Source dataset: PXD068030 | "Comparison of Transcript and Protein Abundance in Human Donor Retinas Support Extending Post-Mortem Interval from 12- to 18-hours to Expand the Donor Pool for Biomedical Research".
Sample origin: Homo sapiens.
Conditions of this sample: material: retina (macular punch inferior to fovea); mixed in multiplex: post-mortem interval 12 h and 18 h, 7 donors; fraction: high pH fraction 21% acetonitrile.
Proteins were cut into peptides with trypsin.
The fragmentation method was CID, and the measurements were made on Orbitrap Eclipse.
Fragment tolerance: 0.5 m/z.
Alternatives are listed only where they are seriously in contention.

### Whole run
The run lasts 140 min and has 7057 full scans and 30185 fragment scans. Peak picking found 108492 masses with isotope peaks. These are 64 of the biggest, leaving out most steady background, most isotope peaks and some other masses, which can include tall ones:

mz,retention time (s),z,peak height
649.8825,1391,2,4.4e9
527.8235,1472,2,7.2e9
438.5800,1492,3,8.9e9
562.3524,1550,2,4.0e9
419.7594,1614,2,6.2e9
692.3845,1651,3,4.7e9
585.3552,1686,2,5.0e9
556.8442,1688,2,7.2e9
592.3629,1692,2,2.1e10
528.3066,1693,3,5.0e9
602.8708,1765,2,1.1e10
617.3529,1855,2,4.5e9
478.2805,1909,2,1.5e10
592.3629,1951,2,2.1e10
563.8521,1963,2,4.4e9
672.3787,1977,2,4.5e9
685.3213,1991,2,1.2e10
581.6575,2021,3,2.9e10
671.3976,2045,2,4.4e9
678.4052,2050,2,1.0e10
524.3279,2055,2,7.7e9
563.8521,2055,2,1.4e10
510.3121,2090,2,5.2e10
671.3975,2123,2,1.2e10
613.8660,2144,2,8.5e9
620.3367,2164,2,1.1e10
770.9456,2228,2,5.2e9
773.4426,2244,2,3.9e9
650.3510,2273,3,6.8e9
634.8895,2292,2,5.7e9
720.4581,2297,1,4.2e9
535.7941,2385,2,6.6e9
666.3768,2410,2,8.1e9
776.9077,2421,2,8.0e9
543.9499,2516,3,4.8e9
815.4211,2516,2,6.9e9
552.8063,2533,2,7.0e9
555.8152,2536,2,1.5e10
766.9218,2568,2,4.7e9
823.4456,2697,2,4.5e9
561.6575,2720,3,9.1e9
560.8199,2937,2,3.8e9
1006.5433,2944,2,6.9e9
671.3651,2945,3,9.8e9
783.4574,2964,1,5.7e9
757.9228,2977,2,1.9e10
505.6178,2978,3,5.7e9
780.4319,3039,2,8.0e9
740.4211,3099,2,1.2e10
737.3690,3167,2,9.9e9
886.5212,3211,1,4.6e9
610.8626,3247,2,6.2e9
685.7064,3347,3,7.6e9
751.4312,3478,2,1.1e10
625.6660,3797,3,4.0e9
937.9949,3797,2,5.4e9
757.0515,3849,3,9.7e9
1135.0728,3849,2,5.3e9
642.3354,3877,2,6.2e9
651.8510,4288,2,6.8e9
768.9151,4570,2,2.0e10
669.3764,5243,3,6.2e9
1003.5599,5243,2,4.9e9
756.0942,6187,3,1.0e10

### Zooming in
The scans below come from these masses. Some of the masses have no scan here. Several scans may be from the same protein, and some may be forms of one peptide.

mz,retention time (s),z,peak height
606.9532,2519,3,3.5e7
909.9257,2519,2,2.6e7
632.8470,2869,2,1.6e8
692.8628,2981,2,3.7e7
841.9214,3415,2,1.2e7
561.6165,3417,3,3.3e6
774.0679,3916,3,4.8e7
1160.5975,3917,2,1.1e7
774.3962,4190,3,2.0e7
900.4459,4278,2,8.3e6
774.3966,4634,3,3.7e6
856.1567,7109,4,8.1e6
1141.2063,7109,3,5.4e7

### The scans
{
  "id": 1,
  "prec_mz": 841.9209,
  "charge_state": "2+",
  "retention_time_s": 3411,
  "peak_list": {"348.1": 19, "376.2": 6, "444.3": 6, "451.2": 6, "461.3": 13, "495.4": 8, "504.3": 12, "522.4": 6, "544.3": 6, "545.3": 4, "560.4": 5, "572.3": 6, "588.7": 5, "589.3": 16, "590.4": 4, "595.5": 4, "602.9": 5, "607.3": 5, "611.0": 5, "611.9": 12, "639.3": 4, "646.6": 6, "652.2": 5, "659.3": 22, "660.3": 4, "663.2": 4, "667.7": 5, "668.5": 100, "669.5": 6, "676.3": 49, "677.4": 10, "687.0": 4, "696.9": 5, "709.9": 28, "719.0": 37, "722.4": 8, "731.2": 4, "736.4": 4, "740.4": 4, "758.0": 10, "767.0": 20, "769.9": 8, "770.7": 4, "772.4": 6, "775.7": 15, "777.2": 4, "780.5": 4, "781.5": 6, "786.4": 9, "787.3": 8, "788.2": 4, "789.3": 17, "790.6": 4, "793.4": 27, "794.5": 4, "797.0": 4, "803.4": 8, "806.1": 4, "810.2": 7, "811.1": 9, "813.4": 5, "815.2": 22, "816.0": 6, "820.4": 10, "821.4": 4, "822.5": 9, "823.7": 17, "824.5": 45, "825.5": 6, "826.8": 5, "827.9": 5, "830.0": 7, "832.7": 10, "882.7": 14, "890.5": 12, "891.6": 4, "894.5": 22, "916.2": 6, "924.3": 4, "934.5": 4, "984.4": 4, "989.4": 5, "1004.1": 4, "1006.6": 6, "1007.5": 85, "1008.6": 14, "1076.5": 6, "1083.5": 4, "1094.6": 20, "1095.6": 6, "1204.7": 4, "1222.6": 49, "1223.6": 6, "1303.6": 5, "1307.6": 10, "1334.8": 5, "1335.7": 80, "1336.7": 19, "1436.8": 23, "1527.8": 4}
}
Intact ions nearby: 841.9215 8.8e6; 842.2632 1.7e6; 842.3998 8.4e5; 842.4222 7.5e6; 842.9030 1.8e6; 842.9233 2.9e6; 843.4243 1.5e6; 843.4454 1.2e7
Peak assignments:
* 348.1 = y3
* 461.3 = y4
* 676.3 = y6
* 789.3 = y7
* 890.5 = y8
* 1307.6 = y12
* 376.2 = b1
* 607.3 = b3
* 722.4 = b4
* 793.4 = b5
* 894.5 = b6
* 1007.5 = b7
* 1094.6 = b8
* 1222.6 = b9
* 1335.7 = b10
* 1436.8 = b11
* 444.3 = y4-17
* 572.3 = y5-17
* 659.3 = y6-17
* 772.4 = y7-17
* 989.4 = b7-18
* 1204.7 = b9-18
* 589.3 = y5 or b3-18
* 832.7 = parent-18(2+)
* 660.3 = y6-17+i
* 677.4 = y6+i
* 794.5 = b5+i
* 891.6 = y8+i
* 1008.6 = b7+i
* 1095.6 = b8+i
* 1223.6 = b9+i
* 1336.7 = b10+i
Ranked matches:
* (tmtpro)-AC(cam)ADATLSQITNN (prob. 99%)

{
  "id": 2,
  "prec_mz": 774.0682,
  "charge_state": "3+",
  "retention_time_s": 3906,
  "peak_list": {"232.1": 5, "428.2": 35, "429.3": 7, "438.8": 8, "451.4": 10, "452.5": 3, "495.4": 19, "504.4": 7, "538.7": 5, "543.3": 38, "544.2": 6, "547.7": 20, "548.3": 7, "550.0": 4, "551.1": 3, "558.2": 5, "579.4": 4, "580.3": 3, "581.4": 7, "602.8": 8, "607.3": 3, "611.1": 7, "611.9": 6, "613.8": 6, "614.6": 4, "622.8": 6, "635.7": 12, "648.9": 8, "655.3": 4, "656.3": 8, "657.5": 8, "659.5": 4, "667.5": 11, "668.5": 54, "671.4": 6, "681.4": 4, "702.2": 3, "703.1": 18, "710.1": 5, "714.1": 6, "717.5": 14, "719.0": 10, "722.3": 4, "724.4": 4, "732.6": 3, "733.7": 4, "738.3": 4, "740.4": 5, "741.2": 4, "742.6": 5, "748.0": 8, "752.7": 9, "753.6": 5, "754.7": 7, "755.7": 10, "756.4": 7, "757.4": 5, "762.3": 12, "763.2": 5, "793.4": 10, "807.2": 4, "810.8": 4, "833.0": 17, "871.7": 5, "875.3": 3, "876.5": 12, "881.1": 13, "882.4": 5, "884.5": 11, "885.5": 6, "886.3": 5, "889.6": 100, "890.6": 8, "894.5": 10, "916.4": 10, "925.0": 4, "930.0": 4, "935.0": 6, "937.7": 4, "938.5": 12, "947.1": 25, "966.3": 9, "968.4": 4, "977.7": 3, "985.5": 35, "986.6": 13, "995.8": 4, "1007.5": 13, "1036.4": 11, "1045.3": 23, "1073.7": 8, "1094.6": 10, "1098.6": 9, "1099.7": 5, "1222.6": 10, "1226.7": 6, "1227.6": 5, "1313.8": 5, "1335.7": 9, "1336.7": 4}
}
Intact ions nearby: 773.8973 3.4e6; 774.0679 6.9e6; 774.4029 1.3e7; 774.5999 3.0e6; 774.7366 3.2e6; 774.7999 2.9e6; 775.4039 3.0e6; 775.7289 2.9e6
Against scan 1, this peptide measures about 637.36 Da heavier. The peaks in common include that scan's b3, b4, b5, b6, b7, b8, b9 and b10. Moved by the same mass: that scan's y3 to 985.5 (y9 here), y4 to 1098.6 (y10 here), y6 to 1313.8 (y12 here).
Peak assignments:
* 232.1 = y2
* 428.2 = y4
* 543.3 = y5
* 656.3 = y6
* 884.5 = y8
* 985.5 = y9
* 1098.6 = y10
* 550.0 = y10(2+)
* 1226.7 = y11
* 613.8 = y11(2+)
* 1313.8 = y12
* 657.5 = y12(2+)
* 714.1 = y13(2+)
* 607.3 = b3
* 722.3 = b4
* 793.4 = b5
* 894.5 = b6
* 1007.5 = b7
* 1094.6 = b8
* 1222.6 = b9
* 1335.7 = b10
* 668.5 = b10(2+)
* 719.0 = b11(2+)
* 833.0 = b13(2+)
* 889.6 = b14(2+)
* 947.1 = b15(2+)
* 1045.3 = b17(2+)
* 876.5 = b6-18
* 579.4 = a3
* 429.3 = y4+i
* 544.2 = y5+i
* 885.5 = y8+i
* 986.6 = y9+i
* 1099.7 = y10+i
* 1227.6 = y11+i
* 1336.7 = b10+i
Ranked matches:
* (tmtpro)-AC(cam)ADATLSQITNNIDPVGR (prob. 99%)

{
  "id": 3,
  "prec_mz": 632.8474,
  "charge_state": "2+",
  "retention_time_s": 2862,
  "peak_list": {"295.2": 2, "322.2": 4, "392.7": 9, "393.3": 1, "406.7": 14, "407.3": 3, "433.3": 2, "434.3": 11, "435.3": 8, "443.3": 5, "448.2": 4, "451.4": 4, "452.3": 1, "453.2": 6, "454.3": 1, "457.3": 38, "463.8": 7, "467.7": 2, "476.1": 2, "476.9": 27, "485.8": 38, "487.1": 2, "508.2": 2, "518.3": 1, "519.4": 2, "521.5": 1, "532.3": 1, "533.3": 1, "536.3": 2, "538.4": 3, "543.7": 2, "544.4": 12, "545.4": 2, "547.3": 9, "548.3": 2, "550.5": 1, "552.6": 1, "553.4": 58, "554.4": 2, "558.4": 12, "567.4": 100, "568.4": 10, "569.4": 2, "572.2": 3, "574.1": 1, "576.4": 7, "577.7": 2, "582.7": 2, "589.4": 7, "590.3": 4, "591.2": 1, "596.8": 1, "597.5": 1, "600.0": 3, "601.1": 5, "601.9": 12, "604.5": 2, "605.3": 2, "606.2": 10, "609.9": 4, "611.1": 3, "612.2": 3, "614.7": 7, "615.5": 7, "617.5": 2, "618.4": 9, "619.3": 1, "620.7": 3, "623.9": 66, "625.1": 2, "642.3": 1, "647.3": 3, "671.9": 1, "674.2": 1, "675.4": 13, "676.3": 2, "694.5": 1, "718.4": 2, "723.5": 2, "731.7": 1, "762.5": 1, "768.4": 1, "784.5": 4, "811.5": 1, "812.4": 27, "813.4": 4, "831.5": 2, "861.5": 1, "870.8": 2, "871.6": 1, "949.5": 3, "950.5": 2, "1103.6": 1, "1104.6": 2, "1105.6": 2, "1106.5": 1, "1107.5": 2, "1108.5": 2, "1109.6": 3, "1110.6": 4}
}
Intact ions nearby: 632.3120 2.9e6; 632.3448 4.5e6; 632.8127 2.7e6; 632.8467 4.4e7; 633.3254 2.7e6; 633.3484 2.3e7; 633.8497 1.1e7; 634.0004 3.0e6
Peak assignments:
* 295.2 = y2
* 453.2 = y4
* 647.3 = y6
* 831.5 = y8
* 434.3 = b1
* 547.3 = b2
* 618.4 = b3
* 675.4 = b4
* 812.4 = b5
* 457.3 = b6(2+)
* 485.8 = b7(2+)
* 567.4 = b8(2+)
* 476.9 = b7-18(2+)
* 558.4 = b8-18(2+)
* 784.5 = a5
* 623.9 = parent-18(2+)
* 454.3 = y4+i
* 548.3 = b2+i
* 619.3 = b3+i
* 676.3 = b4+i
Ranked matches:
* (tmtpro)-ELAGHTGYL (prob. 99%)

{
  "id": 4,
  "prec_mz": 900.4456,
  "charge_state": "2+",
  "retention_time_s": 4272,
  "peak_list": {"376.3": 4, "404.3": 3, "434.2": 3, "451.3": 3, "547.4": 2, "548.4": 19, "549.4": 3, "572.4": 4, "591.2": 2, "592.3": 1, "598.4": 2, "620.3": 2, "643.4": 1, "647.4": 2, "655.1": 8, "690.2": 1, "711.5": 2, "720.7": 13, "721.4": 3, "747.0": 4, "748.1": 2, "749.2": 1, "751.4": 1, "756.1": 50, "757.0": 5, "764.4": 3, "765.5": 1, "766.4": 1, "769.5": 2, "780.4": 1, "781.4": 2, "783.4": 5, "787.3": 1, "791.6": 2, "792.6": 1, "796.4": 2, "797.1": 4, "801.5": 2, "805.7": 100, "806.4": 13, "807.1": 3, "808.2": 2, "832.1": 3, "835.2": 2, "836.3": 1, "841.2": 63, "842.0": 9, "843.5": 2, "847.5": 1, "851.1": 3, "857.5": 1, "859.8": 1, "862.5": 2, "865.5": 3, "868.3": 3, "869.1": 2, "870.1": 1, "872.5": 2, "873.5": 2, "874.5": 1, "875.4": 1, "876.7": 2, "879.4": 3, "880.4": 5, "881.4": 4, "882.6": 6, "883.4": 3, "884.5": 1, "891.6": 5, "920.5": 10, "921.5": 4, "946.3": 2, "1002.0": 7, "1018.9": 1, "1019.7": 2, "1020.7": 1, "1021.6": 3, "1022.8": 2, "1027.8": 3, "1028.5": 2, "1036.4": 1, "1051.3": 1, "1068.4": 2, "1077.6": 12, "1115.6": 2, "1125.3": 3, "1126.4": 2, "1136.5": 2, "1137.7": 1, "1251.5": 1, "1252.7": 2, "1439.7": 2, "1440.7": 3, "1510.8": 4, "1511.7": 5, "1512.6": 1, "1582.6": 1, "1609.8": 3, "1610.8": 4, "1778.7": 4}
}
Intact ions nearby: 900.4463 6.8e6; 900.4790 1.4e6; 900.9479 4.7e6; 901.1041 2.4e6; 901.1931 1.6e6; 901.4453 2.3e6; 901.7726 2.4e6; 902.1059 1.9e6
Peak assignments:
* 880.4 = y9
* 404.3 = b1
* 764.4 = b4
* 920.5 = b6
* 1021.6 = b7
* 1439.7 = b11
* 1510.8 = b12
* 1609.8 = b13
* 376.3 = a1
* 891.6 = parent-18(2+)
* 765.5 = b4+i
* 921.5 = b6+i
* 1511.7 = b12+i
Ranked matches:
* (tmtpro)-VSC(cam)LGVTDDGMAVAT (prob. 90%)

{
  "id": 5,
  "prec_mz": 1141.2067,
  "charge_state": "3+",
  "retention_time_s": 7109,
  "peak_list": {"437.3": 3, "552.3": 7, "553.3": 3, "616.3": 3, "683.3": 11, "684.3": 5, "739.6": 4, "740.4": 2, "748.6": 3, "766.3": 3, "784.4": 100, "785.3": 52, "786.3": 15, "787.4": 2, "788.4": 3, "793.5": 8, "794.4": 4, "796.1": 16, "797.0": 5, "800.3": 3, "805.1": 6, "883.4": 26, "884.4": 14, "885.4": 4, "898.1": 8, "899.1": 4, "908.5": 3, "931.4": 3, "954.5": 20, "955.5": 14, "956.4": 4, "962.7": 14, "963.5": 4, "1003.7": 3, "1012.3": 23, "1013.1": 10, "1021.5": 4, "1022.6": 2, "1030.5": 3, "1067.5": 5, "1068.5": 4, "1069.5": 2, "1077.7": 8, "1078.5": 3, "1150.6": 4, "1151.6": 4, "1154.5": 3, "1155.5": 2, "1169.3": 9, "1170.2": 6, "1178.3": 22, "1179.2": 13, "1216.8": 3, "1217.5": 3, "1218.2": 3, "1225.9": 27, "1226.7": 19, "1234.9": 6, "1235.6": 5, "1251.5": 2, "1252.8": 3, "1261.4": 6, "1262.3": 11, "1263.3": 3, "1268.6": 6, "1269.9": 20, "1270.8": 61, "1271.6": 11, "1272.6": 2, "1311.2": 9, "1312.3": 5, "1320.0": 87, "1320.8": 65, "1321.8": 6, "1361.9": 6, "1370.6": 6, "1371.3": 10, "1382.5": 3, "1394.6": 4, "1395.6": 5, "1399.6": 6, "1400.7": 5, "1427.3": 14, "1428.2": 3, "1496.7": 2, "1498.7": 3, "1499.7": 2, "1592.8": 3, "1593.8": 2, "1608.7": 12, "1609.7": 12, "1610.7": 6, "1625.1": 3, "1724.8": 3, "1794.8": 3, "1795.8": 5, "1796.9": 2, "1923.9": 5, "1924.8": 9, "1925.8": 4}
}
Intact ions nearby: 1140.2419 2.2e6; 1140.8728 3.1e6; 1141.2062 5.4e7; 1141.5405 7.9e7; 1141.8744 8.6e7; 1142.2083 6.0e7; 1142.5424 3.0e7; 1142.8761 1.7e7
Peak assignments:
* 437.3 = y3
* 552.3 = y4
* 683.3 = y5
* 784.4 = y6
* 883.4 = y7
* 954.5 = y8
* 1067.5 = y9
* 1154.5 = y10
* 1268.6 = y11
* 1399.6 = y12
* 1498.7 = y13
* 793.5 = b4
* 908.5 = b5
* 1021.5 = b6
* 1150.6 = b7
* 1394.6 = b9
* 1608.7 = b11
* 1794.8 = b13
* 898.1 = b13(2+)
* 1923.9 = b14
* 962.7 = b14(2+)
* 1012.3 = b15(2+)
* 1178.3 = b18(2+)
* 1269.9 = b20(2+)
* 1320.0 = b21(2+)
* 766.3 = y6-18
* 1251.5 = y11-17
* 1795.8 = y16-18
* 1169.3 = b18-18(2+)
* 553.3 = y4+i
* 684.3 = y5+i
* 785.3 = y6+i
* 794.4 = b4+i
* 884.4 = y7+i
* 955.5 = y8+i
* 1022.6 = b6+i
* 1151.6 = b7+i
* 1155.5 = y10+i
* 1395.6 = b9+i
* 1400.7 = y12+i
* 1499.7 = y13+i
* 1609.7 = b11+i
* 1796.9 = y16-18+i
Ranked matches:
* (tmtpro)-M(ox)DLIDLEDETIDAEVMNSLAVTMDDFR (prob. 99%)

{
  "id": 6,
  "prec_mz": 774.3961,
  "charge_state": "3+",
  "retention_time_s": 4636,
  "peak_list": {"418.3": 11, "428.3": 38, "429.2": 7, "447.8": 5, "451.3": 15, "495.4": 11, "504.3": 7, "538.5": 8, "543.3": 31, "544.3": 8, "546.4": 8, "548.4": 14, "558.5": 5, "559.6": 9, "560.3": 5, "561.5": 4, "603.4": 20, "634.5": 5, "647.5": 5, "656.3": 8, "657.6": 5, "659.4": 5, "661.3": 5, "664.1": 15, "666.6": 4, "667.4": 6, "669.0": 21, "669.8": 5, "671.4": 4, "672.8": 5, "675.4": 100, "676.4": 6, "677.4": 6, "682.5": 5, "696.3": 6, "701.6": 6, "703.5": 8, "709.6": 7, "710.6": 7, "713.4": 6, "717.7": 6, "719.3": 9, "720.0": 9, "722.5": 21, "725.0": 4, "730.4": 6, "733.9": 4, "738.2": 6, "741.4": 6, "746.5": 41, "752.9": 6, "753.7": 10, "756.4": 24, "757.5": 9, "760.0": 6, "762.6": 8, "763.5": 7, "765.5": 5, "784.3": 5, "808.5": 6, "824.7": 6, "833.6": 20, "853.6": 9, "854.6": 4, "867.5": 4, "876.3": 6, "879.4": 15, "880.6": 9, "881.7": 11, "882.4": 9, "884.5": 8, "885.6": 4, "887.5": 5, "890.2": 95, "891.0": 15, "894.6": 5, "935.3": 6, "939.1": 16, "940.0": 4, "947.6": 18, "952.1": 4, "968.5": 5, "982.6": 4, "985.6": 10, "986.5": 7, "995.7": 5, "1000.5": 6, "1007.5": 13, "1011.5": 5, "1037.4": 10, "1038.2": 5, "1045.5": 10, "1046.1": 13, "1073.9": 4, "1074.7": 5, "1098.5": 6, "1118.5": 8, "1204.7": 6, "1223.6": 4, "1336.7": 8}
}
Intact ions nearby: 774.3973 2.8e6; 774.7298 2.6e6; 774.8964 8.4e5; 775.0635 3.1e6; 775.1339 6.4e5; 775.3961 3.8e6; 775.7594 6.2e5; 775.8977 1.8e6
Compared with scan 2, the neutral mass is about 0.98 Da heavier. Shared peaks include that scan's b10(2+), b11(2+), b17(2+), y4, y5, y6, y9 and y10.
Peak assignments:
* 428.3 = y4
* 543.3 = y5
* 656.3 = y6
* 985.6 = y9
* 1098.5 = y10
* 722.5 = b4
* 894.6 = b6
* 1007.5 = b7
* 1223.6 = b9
* 1336.7 = b10
* 669.0 = b10(2+)
* 719.3 = b11(2+)
* 833.6 = b13(2+)
* 890.2 = b14(2+)
* 947.6 = b15(2+)
* 1045.5 = b17(2+)
* 603.4 = b9-18(2+)
* 429.2 = y4+i
* 544.3 = y5+i
* 986.5 = y9+i
Ranked matches:
* (tmtpro)-AC(cam)ADATLSQ(deam)ITNNIDPVGR (prob. 80%)

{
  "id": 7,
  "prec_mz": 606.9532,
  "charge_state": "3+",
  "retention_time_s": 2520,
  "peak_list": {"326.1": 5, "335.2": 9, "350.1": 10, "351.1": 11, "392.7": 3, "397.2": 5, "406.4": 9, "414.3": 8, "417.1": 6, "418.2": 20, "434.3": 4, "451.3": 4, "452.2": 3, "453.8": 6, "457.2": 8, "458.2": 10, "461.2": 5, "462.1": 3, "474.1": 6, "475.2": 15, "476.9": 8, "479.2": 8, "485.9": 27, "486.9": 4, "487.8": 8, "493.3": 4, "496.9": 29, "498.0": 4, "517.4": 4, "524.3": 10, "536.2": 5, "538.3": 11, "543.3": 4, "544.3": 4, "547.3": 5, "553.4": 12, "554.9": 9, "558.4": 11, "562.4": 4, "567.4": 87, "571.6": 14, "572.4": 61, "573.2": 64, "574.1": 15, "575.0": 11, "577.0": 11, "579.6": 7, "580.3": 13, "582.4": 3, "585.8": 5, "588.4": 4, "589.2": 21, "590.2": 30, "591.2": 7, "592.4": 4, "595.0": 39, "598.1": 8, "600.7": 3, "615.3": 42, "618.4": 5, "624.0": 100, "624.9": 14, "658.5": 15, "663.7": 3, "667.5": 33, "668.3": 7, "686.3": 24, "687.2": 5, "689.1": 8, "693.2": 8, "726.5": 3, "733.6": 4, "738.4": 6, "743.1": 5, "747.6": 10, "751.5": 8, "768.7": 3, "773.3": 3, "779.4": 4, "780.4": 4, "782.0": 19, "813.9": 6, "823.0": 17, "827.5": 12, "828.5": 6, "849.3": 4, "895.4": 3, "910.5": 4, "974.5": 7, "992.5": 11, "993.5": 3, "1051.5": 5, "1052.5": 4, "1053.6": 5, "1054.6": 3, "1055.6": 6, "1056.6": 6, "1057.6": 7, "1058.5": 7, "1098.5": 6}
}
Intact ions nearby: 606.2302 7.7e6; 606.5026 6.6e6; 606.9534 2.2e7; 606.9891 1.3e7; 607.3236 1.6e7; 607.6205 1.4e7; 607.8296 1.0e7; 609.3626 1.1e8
Compared with scan 3, this peptide measures about 554.16 Da heavier. Shared peaks include that scan's b1, b2, b3 and b8(2+). Moved by the same mass: that scan's y2 to 849.3 (y6 here).
Peak assignments:
* 335.2 = y2
* 573.2 = y4
* 686.3 = y5
* 849.3 = y6
* 434.3 = b1
* 547.3 = b2
* 618.4 = b3
* 567.4 = b8(2+)
* 624.0 = b9(2+)
* 667.5 = b10(2+)
* 823.0 = b12(2+)
* 558.4 = b8-18(2+)
* 658.5 = b10-18(2+)
* 590.2 = a3
* 485.9 = b7(2+) or y3
* 574.1 = y4+i
* 687.2 = y5+i
Ranked matches:
* (tmtpro)-ELAGHTGYLSC(triox)C(cam)R (prob. 90%)

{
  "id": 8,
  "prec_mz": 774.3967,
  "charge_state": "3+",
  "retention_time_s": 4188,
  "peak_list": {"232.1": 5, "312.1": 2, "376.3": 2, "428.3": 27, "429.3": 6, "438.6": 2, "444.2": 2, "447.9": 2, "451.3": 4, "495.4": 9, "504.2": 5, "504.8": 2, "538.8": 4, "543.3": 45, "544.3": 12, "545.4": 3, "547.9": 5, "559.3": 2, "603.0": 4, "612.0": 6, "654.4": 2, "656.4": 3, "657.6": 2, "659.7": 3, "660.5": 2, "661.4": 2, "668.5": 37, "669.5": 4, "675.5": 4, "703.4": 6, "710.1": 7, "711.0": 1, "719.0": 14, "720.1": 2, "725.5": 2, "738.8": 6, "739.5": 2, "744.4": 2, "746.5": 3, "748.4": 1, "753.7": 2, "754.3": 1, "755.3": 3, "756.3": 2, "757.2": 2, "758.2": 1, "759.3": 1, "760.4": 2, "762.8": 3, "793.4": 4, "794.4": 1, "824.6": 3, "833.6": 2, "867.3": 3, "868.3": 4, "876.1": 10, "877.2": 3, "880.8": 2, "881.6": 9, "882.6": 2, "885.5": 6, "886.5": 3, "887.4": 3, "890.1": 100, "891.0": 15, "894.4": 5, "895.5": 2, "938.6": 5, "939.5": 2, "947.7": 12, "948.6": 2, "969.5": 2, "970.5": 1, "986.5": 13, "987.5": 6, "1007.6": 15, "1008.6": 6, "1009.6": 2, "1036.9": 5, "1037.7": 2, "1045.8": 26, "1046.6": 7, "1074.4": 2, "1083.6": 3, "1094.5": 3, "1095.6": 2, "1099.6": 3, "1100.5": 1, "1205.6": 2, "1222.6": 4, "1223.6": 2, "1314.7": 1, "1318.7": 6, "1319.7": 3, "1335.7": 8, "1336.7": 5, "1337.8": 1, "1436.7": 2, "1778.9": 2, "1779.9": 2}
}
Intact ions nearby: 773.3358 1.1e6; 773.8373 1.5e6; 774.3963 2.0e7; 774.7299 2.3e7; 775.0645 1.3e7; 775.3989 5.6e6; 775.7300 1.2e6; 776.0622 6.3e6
Relative to scan 2, this peptide measures about 0.99 Da heavier. The peaks in common include scan 2's b9, b10, b10(2+), b11(2+), y2, y4, y5 and y6.
Peak assignments:
* 232.1 = y2
* 428.3 = y4
* 543.3 = y5
* 656.4 = y6
* 885.5 = y8
* 986.5 = y9
* 1099.6 = y10
* 1314.7 = y12
* 376.3 = b1
* 793.4 = b5
* 894.4 = b6
* 1007.6 = b7
* 1094.5 = b8
* 1222.6 = b9
* 612.0 = b9(2+)
* 1335.7 = b10
* 668.5 = b10(2+)
* 1436.7 = b11
* 719.0 = b11(2+)
* 1778.9 = b14
* 890.1 = b14(2+)
* 947.7 = b15(2+)
* 1045.8 = b17(2+)
* 969.5 = y9-17
* 495.4 = b7-18(2+)
* 603.0 = b9-18(2+)
* 1318.7 = b10-17
* 710.1 = b11-18(2+)
* 938.6 = b15-18(2+)
* 429.3 = y4+i
* 544.3 = y5+i
* 794.4 = b5+i
* 886.5 = y8+i
* 895.5 = b6+i
* 970.5 = y9-17+i
* 987.5 = y9+i
* 1008.6 = b7+i
* 1095.6 = b8+i
* 1100.5 = y10+i
* 1223.6 = b9+i
* 1319.7 = b10-17+i
* 1336.7 = b10+i
* 1779.9 = b14+i
Ranked matches:
* (tmtpro)-AC(cam)ADATLSQITNN(deam)IDPVGR (prob. 75%)
* (tmtpro)-AC(cam)ADATLSQITN(deam)NIDPVGR (prob. 25%)
Too few site-determining ions to place the modification firmly.

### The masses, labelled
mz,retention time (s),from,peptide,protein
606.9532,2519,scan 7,(tmtpro)-ELAGHTGYLSC(triox)C(cam)R,GNB1
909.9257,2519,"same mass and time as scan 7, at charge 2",(tmtpro)-ELAGHTGYLSC(triox)C(cam)R,GNB1
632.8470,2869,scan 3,(tmtpro)-ELAGHTGYL,GNB1
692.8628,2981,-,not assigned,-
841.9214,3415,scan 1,(tmtpro)-AC(cam)ADATLSQITNN,GNB1
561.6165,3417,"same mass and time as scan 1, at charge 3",(tmtpro)-AC(cam)ADATLSQITNN,GNB1
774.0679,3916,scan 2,(tmtpro)-AC(cam)ADATLSQITNNIDPVGR,GNB1
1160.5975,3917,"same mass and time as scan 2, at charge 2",(tmtpro)-AC(cam)ADATLSQITNNIDPVGR,GNB1
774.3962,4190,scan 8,(tmtpro)-AC(cam)ADATLSQITNN(deam)IDPVGR (site uncertain),GNB1
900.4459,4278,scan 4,(tmtpro)-VSC(cam)LGVTDDGMAVAT,GNB1 (or a close relative)
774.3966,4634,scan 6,(tmtpro)-AC(cam)ADATLSQ(deam)ITNNIDPVGR (uncertain),"GNB1, if the peptide is right"
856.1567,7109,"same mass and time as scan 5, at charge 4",(tmtpro)-M(ox)DLIDLEDETIDAEVMNSLAVTMDDFR,VCP
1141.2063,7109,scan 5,(tmtpro)-M(ox)DLIDLEDETIDAEVMNSLAVTMDDFR,VCP

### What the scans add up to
- Scans 1, 2, 3, 4, 7 and 8: 5 peptides of Guanine nucleotide-binding protein G(I)/G(S)/G(T) subunit beta-1 (GNB1, P62873). These scans cover residues 24-42, 138-150 and 315-329 of its 340 residues. 1 of the peptides could also come from a close relative. Scan 6 may belong here too.